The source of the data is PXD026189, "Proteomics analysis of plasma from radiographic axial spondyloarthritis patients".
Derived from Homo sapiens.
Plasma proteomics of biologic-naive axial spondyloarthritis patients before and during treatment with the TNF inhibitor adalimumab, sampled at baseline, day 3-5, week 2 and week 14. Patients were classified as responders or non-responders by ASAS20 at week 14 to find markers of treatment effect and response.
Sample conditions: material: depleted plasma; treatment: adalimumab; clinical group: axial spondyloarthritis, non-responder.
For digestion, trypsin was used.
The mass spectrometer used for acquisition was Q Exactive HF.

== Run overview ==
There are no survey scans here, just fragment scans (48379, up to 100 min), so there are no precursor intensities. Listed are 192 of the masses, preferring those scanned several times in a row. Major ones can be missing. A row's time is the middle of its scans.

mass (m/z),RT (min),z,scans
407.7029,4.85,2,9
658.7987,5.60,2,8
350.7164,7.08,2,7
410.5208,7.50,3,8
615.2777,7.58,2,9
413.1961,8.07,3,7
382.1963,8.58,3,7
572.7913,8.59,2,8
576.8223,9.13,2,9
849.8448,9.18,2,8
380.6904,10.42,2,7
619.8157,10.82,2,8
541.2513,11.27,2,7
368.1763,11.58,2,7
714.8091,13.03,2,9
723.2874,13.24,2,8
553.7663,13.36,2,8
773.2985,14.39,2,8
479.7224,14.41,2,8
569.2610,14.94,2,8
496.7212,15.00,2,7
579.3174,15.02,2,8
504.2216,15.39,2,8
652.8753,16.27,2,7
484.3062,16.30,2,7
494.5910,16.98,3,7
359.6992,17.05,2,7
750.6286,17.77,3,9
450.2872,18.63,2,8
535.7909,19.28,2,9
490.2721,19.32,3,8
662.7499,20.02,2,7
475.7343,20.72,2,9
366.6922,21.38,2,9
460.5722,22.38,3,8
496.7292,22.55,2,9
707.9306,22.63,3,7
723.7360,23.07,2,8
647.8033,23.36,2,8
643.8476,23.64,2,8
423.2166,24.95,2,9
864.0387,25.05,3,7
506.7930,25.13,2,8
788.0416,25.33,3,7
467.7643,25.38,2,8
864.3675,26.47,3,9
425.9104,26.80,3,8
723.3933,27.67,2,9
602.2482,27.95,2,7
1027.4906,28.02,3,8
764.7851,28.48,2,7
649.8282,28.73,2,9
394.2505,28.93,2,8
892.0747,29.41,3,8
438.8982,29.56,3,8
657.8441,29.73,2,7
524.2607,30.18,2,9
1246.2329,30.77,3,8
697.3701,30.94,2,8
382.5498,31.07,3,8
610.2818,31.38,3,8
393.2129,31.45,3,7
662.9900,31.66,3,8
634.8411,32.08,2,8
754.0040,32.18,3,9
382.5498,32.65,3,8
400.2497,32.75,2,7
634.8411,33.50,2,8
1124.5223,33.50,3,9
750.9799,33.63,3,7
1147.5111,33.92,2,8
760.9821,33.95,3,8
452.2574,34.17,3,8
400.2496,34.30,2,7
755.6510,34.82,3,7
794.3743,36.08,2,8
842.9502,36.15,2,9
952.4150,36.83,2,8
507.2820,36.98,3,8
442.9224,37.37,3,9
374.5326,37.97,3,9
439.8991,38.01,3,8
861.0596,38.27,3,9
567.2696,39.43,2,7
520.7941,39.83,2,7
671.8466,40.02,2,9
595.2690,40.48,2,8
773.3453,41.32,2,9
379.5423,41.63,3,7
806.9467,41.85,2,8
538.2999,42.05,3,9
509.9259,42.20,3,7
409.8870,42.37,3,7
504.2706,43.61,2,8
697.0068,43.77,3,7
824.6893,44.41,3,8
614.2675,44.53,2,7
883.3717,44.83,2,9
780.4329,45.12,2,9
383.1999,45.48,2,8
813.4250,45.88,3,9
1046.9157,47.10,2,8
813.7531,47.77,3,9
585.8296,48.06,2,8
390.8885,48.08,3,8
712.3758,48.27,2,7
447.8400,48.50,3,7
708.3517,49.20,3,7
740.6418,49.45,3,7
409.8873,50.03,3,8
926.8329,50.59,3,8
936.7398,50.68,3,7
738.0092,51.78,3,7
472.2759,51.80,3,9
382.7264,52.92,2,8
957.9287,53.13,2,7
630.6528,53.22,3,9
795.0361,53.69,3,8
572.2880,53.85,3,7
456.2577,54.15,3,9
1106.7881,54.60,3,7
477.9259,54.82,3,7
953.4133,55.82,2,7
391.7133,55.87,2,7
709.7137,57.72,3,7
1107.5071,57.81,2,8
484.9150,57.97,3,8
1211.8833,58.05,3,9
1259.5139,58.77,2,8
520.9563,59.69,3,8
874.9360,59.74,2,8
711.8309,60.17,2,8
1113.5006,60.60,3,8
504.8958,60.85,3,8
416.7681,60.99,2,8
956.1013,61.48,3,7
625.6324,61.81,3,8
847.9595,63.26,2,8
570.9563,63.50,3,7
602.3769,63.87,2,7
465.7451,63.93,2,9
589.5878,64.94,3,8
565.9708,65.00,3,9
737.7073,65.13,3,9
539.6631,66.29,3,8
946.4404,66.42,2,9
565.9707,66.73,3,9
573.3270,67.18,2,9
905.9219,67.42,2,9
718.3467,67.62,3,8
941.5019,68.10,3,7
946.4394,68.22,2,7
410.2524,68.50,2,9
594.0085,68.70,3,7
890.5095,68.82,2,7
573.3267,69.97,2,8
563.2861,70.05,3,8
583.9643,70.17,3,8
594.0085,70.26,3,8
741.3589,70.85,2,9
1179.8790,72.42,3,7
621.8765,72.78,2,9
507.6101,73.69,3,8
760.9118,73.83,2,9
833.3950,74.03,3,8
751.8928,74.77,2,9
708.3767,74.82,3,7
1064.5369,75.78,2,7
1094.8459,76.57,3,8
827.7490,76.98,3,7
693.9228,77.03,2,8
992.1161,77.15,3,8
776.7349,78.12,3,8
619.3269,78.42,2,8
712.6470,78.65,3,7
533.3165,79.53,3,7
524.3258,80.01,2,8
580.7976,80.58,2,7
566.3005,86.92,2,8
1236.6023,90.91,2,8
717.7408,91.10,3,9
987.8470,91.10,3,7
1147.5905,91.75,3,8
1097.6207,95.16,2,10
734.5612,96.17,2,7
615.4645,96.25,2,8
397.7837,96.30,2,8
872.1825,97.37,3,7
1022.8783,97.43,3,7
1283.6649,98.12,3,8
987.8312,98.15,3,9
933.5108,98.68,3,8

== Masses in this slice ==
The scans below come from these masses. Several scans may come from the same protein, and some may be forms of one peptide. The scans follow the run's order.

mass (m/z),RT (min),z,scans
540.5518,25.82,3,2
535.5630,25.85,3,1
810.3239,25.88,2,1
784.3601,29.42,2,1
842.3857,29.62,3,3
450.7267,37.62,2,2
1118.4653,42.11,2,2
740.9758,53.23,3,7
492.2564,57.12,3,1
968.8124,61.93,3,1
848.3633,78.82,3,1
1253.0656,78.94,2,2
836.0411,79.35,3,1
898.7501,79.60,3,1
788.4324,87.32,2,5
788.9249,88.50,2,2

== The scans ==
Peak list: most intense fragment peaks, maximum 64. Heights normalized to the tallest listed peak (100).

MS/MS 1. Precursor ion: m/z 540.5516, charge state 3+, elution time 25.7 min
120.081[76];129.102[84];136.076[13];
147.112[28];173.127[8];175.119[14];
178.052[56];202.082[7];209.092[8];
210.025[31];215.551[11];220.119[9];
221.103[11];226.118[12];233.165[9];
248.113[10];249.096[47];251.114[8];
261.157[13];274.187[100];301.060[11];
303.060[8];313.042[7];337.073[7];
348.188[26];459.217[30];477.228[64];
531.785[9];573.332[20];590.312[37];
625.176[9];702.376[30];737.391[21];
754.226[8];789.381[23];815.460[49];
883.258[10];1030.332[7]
Matched peaks: {"129.102": "y1-H2O", "120.081": "immonium F", "477.228": "y4", "590.312": "y5", "459.217": "y4-H2O", "147.112": "y1", "348.188": "y3", "737.391": "y6", "261.157": "y2", "883.258": "b7", "625.176": "b5", "754.226": "b6", "1030.332": "b8"}
Matches:
* VNKDDEEFIESNK + an iron(III) ion in place of three protons (+52.911 Da) (site open) (90%)

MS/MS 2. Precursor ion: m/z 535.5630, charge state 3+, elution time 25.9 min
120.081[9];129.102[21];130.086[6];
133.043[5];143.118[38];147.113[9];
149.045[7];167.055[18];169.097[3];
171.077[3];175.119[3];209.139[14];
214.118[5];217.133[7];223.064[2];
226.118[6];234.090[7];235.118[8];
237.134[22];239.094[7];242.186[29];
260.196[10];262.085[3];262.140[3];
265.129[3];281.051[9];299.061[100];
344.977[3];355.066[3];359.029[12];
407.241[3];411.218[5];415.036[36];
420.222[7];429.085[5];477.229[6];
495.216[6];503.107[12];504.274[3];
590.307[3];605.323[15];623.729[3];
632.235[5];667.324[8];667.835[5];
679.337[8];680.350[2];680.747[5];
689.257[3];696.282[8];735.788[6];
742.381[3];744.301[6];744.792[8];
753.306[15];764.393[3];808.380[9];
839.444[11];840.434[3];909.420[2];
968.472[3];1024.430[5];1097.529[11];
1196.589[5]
Matched peaks: {"129.102": "y1-H2O", "753.306": "y12²⁺", "120.081": "immonium F", "147.113": "y1", "744.792": "y12-NH3²⁺", "696.282": "y11²⁺", "239.094": "b4-H2O²⁺", "477.229": "y4", "744.301": "y12-H2O²⁺", "130.086": "y1-NH3", "632.235": "y10²⁺", "214.118": "b2", "590.307": "y5"}
Matches:
* VNKDDEEFIESNK, carrying a calcium ion in place of two protons (+37.947 Da) at an undetermined site (40%)

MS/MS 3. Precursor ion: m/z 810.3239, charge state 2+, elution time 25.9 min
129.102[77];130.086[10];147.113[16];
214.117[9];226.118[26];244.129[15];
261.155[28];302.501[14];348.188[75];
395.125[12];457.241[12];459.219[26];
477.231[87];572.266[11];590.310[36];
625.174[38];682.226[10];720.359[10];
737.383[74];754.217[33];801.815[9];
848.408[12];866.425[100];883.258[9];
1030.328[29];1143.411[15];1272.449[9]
The same neutral mass as scan 1, at another charge and at about the same time. A modification may sit on another residue here, which would move the fragments between the two sites. Recurring here: that scan's b7, b8, y1, y2, y3, y4, y5 and y6.
Matched peaks: {"866.425": "y7", "477.231": "y4", "129.102": "y1-H2O", "348.188": "y3", "737.383": "y6", "625.174": "b5", "590.310": "y5", "754.217": "b6", "1030.328": "b8", "261.155": "y2", "459.219": "y4-H2O", "147.113": "y1", "244.129": "y2-NH3", "1143.411": "b9", "848.408": "y7-H2O", "457.241": "b4", "130.086": "y1-NH3", "720.359": "y6-NH3", "801.815": "prec-NH3²⁺", "1272.449": "b10", "883.258": "b7", "214.117": "b2"}
Matches:
* VNKDDEEFIESNK plus an iron(III) ion in place of three protons (+52.911 Da), site not determined (90%)

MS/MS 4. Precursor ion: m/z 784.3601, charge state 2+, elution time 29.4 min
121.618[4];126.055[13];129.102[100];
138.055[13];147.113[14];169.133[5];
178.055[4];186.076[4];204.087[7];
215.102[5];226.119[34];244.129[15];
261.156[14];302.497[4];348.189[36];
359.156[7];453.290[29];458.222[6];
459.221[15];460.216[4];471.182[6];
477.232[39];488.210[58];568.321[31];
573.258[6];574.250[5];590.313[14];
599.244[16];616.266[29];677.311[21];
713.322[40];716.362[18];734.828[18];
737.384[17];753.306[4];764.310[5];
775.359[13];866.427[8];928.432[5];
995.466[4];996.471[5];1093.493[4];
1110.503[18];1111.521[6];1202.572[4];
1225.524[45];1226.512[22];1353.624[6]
Against scan 1, the neutral mass is about 51.93 Da lighter. Recurring here: that scan's y1, y2, y3, y4, y5 and y6. Moved by the same mass: scan 1's b5 to 573.258.
Matched peaks: {"129.102": "y1-H2O", "1225.524": "y10", "477.232": "y4", "348.189": "y3", "677.311": "y11²⁺", "734.828": "y12²⁺", "1110.503": "y9", "737.384": "y6", "244.129": "y2-NH3", "459.221": "y4-H2O", "147.113": "y1", "590.313": "y5", "261.156": "y2", "775.359": "prec-H2O²⁺", "866.427": "y7", "359.156": "int. N(deam)KD", "573.258": "b5", "458.222": "b4", "1353.624": "y11", "996.471": "y8 M+1", "215.102": "b2", "995.466": "y8"}
Matches:
* VN(deam)KDDEEFIESNK (99%)

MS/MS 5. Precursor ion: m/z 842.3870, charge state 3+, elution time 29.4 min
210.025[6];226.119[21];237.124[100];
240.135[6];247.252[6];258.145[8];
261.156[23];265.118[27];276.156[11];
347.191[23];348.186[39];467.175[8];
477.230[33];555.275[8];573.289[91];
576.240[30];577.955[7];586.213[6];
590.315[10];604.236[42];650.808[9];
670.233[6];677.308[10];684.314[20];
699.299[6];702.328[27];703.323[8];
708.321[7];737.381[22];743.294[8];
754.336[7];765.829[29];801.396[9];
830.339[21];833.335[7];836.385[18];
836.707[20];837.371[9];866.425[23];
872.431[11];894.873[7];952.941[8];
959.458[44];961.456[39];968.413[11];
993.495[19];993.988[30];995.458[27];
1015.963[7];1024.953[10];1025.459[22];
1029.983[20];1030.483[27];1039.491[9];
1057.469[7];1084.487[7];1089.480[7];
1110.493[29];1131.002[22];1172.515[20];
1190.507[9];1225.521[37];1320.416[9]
Compared with scan 4, the neutral mass is about 957.43 Da heavier. The peaks in common include scan 4's y4, y5, y6, y7, y8, y9, y10 and y11²⁺. Moved by the same mass: scan 4's b2 to 1172.515 (b10 here).
Matched peaks: {"237.124": "a2", "573.289": "y5-NH3", "604.236": "b5", "348.186": "y3", "961.456": "y16²⁺", "1225.521": "y10", "477.230": "y4", "576.240": "a5", "765.829": "b13²⁺", "1110.493": "y9", "1030.483": "y17²⁺ M+1", "265.118": "b2", "995.458": "y8", "866.425": "y7", "261.156": "y2", "1025.459": "b17²⁺ M+1", "1131.002": "y19²⁺", "737.381": "y6", "830.339": "b7", "1172.515": "b10", "836.707": "prec-NH3³⁺", "1029.983": "y17²⁺", "836.385": "prec-H2O³⁺", "968.413": "b16²⁺", "590.315": "y5", "1024.953": "b17²⁺", "677.308": "y11²⁺", "1039.491": "b9-H2O", "650.808": "b11²⁺", "952.941": "y16-NH3²⁺", "467.175": "b4", "258.145": "int. EK", "708.321": "b12²⁺", "1089.480": "b18²⁺", "894.873": "b15²⁺", "1015.963": "b17-H2O²⁺", "240.135": "int. EK-H2O"}
Matches:
* TYSDHPEKVN(deam)KDDEEFIESNK (95%)

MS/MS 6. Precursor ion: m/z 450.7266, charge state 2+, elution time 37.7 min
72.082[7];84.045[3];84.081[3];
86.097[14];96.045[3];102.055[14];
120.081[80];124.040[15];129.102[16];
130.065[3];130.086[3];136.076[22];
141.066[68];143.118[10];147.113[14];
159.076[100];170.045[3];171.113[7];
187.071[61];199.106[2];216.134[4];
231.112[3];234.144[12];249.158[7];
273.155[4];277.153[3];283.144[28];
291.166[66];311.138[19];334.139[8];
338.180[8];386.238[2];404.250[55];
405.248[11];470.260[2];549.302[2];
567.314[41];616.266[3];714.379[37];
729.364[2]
Matched peaks: {"159.076": "a2", "120.081": "immonium F", "291.166": "y3", "187.071": "b2", "404.250": "y4", "567.314": "y5", "714.379": "y6", "283.144": "int. FY-CO", "136.076": "immonium Y", "311.138": "int. FY", "129.102": "y1-H2O", "147.113": "y1", "86.097": "immonium L/I", "102.055": "immonium E", "234.144": "y2", "143.118": "int. IG-CO", "334.139": "b3", "171.113": "int. IG", "249.158": "int. YI-CO", "216.134": "y2-H2O", "273.155": "y3-H2O", "84.045": "immonium E-H2O", "84.081": "immonium K-NH3", "130.086": "y1-NH3", "277.153": "int. YI", "386.238": "y4-H2O", "549.302": "y5-H2O"}
Matches:
* GEFYIGSK (99%)

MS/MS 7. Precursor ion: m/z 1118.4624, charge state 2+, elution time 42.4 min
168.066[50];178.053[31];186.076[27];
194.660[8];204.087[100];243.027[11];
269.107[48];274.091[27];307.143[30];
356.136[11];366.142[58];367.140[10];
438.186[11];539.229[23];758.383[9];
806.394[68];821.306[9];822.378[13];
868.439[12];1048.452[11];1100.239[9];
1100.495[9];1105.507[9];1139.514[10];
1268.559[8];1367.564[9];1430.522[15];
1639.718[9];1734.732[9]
Matched peaks: {"806.394": "y7", "269.107": "b2", "307.143": "y2", "539.229": "y4", "1430.522": "b12", "356.136": "b3", "438.186": "y3", "1734.732": "b16-CH4SO", "821.306": "b7", "1105.507": "y10", "1268.559": "y11"}
Matches:
* MHSM(ox)NGFM(ox)YGNQPGLTMC(cam)K (99%)

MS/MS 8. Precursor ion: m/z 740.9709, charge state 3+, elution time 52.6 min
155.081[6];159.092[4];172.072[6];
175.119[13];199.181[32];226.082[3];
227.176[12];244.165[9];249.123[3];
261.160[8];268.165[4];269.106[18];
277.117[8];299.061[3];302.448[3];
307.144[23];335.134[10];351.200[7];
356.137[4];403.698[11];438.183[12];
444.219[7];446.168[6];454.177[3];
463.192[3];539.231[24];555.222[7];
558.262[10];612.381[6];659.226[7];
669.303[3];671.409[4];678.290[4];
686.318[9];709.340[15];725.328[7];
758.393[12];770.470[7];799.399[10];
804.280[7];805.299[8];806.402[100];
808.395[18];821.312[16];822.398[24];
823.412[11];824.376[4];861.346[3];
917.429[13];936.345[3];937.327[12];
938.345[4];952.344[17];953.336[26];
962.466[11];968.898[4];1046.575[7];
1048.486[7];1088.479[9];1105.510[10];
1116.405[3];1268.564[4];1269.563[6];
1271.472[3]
Against scan 7, the neutral mass is about 15.02 Da lighter. Recurring here: that scan's b2, b3, y2, y3, y4, y7, y10 and y11.
Matched peaks: {"806.402": "y7", "953.336": "b8", "539.231": "y4", "307.144": "y2", "269.106": "b2", "709.340": "y6", "917.429": "y8-NH3", "438.183": "y3", "403.698": "y7²⁺", "335.134": "int. YGN", "1105.510": "y10", "1088.479": "y10-NH3", "659.226": "b6", "1048.486": "y9", "155.081": "int. PG", "172.072": "int. GN", "1268.564": "y11", "268.165": "int. PGL", "356.137": "b3", "1116.405": "b9", "463.192": "int. YGNQ"}
Matches:
* MHSMN(deam)GFM(ox)YGNQPGLTMC(cam)K (60%)
* MHSM(ox)N(deam)GFMYGNQPGLTMC(cam)K (30%)
Positional isomers that this scan does not fully resolve.

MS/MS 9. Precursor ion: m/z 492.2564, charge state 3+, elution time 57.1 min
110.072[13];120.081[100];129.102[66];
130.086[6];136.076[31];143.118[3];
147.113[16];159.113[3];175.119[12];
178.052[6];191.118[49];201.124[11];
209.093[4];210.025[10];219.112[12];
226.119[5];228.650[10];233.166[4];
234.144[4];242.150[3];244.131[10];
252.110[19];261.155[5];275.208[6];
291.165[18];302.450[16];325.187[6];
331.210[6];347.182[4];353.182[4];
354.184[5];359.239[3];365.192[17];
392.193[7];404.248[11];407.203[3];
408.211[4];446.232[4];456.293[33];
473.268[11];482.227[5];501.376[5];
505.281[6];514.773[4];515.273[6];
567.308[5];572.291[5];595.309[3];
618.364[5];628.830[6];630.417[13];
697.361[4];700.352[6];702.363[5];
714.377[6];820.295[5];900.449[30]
Relative to scan 6, the neutral mass is about 574.31 Da heavier. Recurring here: that scan's y1, y2, y3, y4, y5 and y6.
Matched peaks: {"120.081": "immonium F", "129.102": "y1-H2O", "191.118": "a2", "136.076": "immonium Y", "900.449": "y8", "291.165": "y3", "147.113": "y1", "219.112": "b2", "404.248": "y4", "244.131": "int. DK", "628.830": "y11²⁺", "130.086": "y1-NH3", "714.377": "y6", "572.291": "y10²⁺", "702.363": "y12²⁺", "567.308": "y5", "697.361": "y6-NH3", "514.773": "y9²⁺", "234.144": "y2"}
Matches:
* AFLDKGEFYIGSK (99%)

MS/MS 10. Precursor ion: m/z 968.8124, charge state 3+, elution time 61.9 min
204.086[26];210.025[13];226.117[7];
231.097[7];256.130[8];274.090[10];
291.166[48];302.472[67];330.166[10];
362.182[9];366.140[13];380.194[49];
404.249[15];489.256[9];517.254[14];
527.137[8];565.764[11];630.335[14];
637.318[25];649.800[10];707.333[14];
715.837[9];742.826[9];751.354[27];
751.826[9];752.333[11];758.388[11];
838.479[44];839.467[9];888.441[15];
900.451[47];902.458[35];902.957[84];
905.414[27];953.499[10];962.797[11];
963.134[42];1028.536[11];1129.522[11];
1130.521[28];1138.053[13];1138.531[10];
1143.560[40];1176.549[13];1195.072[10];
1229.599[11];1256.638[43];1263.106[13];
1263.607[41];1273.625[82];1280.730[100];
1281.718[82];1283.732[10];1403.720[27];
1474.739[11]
Relative to scan 9, the neutral mass is about 1429.67 Da heavier. The peaks in common include scan 9's y3, y4 and y8.
Matched peaks: {"380.194": "b3", "291.166": "y3", "900.451": "y8", "1256.638": "y11", "963.134": "prec-NH3³⁺", "1143.560": "y10", "1130.521": "b9", "1403.720": "y12", "751.354": "b13²⁺", "404.249": "y4", "630.335": "b5", "517.254": "b4", "707.333": "b12-NH3²⁺", "1138.053": "y20²⁺", "1263.106": "y22²⁺", "1028.536": "y9", "1474.739": "y13", "962.797": "prec-H2O³⁺", "758.388": "b6", "565.764": "b9²⁺", "1229.599": "b10", "1129.522": "y20-NH3²⁺", "649.800": "b11-H2O²⁺", "715.837": "b12²⁺", "489.256": "a4", "362.182": "b3-H2O"}
Matches:
* ELHHLQEQN(deam)VSNAFLDKGEFYIGSK (55%)
* ELHHLQEQ(deam)NVSNAFLDKGEFYIGSK (25%)
* ELHHLQ(deam)EQNVSNAFLDKGEFYIGSK (15%)
Positional isomers that this scan does not fully resolve.

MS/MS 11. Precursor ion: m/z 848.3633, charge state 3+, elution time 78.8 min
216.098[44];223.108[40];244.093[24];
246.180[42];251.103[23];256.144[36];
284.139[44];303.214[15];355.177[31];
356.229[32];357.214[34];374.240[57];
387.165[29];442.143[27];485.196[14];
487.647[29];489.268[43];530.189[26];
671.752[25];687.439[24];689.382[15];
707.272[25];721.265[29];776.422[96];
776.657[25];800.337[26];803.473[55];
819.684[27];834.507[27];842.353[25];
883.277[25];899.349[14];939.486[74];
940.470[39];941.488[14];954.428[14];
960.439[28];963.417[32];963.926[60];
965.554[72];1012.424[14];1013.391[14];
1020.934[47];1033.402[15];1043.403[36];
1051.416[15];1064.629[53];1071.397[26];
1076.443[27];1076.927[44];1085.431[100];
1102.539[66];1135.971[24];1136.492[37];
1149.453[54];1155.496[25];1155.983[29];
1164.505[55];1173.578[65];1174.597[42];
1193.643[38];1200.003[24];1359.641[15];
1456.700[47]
Matched peaks: {"776.422": "y7", "939.486": "y8", "1102.539": "y9", "1173.578": "y10", "374.240": "y3", "1164.505": "y20²⁺", "1456.700": "y12", "1020.934": "y17²⁺", "216.098": "b3", "1076.927": "y18-NH3²⁺", "284.139": "int. PW", "489.268": "y4", "246.180": "y2", "223.108": "int. YS-CO", "256.144": "int. PW-CO", "357.214": "y3-NH3", "356.229": "y3-H2O", "355.177": "int. PWA", "1155.983": "y20-NH3²⁺", "1076.443": "y18-H2O²⁺", "842.353": "prec-H2O³⁺", "1155.496": "y20-H2O²⁺", "1200.003": "y21²⁺", "1135.971": "y19²⁺", "244.093": "int. DQ", "251.103": "int. YS", "689.382": "y6", "1359.641": "y11", "485.196": "b6-H2O", "1012.424": "y17-NH3²⁺"}
Matches:
* SGAGTEDSAC(cam)IPWAYYSTVDQVK and a calcium ion in place of two protons (+37.947 Da), position not fixed by the fragments (90%)

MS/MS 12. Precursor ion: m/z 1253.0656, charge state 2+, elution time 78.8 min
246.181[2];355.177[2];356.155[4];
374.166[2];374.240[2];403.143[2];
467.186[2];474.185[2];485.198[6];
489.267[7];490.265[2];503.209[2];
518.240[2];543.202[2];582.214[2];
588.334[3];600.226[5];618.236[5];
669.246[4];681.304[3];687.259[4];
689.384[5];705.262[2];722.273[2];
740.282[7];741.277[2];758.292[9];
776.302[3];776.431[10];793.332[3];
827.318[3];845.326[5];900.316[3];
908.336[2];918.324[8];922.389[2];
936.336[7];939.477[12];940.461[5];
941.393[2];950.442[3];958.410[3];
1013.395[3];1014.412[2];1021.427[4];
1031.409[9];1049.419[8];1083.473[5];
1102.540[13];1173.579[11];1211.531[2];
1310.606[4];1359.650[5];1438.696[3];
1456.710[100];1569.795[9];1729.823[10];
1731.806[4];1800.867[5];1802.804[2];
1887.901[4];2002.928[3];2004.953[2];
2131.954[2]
Relative to scan 11, the neutral mass is about 37.95 Da lighter. Recurring here: scan 11's y3, y4, y6, y8, y9, y10, y11 and y12.
Matched peaks: {"1456.710": "y12", "1102.540": "y9", "939.477": "y8", "1173.579": "y10", "1729.823": "y14", "1031.409": "b11-H2O", "1569.795": "y13", "758.292": "b9-H2O", "918.324": "b10-H2O", "1049.419": "b11", "489.267": "y4", "936.336": "b10", "485.198": "b6-H2O", "618.236": "b7", "600.226": "b7-H2O", "689.384": "y6", "1800.867": "y15", "1359.650": "y11", "1887.901": "y16", "687.259": "b8-H2O", "356.155": "b5-H2O", "1021.427": "a11", "588.334": "y5", "2002.928": "y17", "1438.696": "y12-H2O", "776.302": "b9", "681.304": "int. PWAYY", "705.262": "b8", "503.209": "b6", "374.240": "y3", "403.143": "int. GTED", "355.177": "int. PWA", "908.336": "a10", "518.240": "int. PWAY", "246.181": "y2", "374.166": "b5", "2131.954": "y18"}
Matches:
* SGAGTEDSAC(cam)IPWAYYSTVDQVK (99%)

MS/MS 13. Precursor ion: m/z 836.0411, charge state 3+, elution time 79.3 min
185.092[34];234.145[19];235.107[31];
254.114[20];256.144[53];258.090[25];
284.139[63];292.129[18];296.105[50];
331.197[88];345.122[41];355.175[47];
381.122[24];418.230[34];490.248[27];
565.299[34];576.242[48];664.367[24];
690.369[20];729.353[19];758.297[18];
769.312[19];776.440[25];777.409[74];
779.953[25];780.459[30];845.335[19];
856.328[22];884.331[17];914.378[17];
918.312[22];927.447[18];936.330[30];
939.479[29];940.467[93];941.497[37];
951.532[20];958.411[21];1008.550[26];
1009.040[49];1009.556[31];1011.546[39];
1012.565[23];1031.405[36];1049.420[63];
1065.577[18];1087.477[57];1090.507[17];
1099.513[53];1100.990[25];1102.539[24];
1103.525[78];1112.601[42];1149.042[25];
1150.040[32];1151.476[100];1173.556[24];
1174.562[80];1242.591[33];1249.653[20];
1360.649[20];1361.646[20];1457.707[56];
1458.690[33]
Compared with scan 12, the neutral mass is about 0.98 Da heavier. The peaks in common include that scan's b10 and b11. Shifted by that mass: scan 12's y4 to 490.248, y6 to 690.369, y8 to 940.467, y9 to 1103.525, y10 to 1174.562.
Matched peaks: {"940.467": "y8", "1174.562": "y10", "1103.525": "y9", "777.409": "y7", "1049.420": "b11", "1457.707": "y12", "355.175": "int. PWA", "1031.405": "b11-H2O", "936.330": "b10", "490.248": "y4", "918.312": "b10-H2O", "690.369": "y6", "1361.646": "y11 M+1", "1360.649": "y11", "729.353": "y12²⁺", "758.297": "b9-H2O"}
Matches:
* SGAGTEDSAC(cam)IPWAYYSTVDQ(deam)VK (85%)

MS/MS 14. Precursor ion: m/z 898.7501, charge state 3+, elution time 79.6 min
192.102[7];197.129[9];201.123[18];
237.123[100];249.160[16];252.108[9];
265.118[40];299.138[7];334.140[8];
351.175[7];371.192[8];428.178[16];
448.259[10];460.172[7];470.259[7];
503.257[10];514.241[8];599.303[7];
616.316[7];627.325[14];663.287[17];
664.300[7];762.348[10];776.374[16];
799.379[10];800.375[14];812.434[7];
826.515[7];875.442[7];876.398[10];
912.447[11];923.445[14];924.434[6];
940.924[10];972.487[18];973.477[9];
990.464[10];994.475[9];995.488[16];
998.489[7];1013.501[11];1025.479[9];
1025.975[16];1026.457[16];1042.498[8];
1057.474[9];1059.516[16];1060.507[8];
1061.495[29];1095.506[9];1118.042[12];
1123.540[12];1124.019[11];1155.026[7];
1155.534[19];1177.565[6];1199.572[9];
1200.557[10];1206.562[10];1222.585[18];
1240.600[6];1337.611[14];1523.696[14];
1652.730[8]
Matched peaks: none made
Matches: not identified

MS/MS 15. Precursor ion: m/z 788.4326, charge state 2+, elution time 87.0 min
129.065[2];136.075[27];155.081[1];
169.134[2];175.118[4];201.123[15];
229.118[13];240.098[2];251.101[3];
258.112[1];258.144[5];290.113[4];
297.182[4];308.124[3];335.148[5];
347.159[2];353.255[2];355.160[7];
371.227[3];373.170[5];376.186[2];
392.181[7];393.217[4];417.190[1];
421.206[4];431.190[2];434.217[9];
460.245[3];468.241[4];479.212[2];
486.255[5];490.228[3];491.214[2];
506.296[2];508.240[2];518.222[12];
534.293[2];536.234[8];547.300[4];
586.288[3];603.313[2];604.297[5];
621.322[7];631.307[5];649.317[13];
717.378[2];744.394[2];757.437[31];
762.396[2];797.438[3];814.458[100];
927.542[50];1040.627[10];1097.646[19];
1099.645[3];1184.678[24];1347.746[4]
Matched peaks: {"814.458": "y7", "927.542": "y8", "757.437": "y6", "136.075": "immonium Y", "1184.678": "y11", "1097.646": "y10", "201.123": "a2", "229.118": "b2", "649.317": "b6", "518.222": "b5-H2O", "1040.627": "y9", "434.217": "y3", "536.234": "b5", "392.181": "b3", "621.322": "a6", "335.148": "y2", "631.307": "b6-H2O", "258.144": "int. SGL", "290.113": "int. YSG-H2O", "175.118": "y1", "421.206": "int. LYSG", "547.300": "y4", "1347.746": "y12", "251.101": "int. YS", "308.124": "int. YSG", "797.438": "y7-NH3", "371.227": "int. SGLI", "762.396": "b7", "479.212": "b4", "744.394": "b7-H2O", "508.240": "a5", "417.190": "y3-NH3", "155.081": "int. GP"}
Matches:
* DLYSGLIGPLIVC(cam)R (99%)

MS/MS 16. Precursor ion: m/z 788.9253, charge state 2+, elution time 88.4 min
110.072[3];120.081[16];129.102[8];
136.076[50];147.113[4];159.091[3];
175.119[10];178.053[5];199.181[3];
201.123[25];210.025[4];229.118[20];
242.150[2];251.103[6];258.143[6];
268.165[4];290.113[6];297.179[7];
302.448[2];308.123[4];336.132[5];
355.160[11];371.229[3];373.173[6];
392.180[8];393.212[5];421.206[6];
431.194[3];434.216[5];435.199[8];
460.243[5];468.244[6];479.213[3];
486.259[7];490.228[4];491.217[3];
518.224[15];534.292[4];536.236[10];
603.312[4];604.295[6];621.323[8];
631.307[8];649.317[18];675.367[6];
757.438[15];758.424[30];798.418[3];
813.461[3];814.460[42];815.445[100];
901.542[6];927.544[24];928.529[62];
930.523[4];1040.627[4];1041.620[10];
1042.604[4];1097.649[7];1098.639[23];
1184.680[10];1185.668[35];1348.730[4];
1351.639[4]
Matched peaks: none made
Matches: no confident match

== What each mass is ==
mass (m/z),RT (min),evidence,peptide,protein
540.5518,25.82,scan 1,VNKDDEEFIESNK + an iron(III) ion in place of three protons (+52.911 Da) (site open),CP
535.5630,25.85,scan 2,"VNKDDEEFIESNK plus a calcium ion in place of two protons (+37.947 Da), site not determined (only a guess)","CP, if the peptide is right"
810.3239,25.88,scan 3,VNKDDEEFIESNK with an iron(III) ion in place of three protons (+52.911 Da); the site is not settled,CP
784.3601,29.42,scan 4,VN(deam)KDDEEFIESNK,CP
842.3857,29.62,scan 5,TYSDHPEKVN(deam)KDDEEFIESNK,CP
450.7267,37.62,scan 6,GEFYIGSK,CP
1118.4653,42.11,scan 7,MHSM(ox)NGFM(ox)YGNQPGLTMC(cam)K,CP
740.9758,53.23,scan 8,MHSMN(deam)GFM(ox)YGNQPGLTMC(cam)K (site uncertain),CP
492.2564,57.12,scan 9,AFLDKGEFYIGSK,CP
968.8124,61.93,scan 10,ELHHLQEQN(deam)VSNAFLDKGEFYIGSK (site uncertain),CP
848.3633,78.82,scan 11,"SGAGTEDSAC(cam)IPWAYYSTVDQVK and a calcium ion in place of two protons (+37.947 Da), position not fixed by the fragments",CP
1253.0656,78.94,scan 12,SGAGTEDSAC(cam)IPWAYYSTVDQVK,CP
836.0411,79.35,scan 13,SGAGTEDSAC(cam)IPWAYYSTVDQ(deam)VK,CP
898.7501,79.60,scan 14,not assigned,-
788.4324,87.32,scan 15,DLYSGLIGPLIVC(cam)R,CP
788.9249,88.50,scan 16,not assigned,-

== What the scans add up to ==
- Scans 1, 3, 4, 5, 6, 7, 8, 9, 10, 11, 12, 13 and 15: 8 peptides of Ceruloplasmin (CP, P00450). These scans cover residues 620-638, 754-778, 865-901 and 937-957 of its 1065 residues. Scan 2 may belong here too.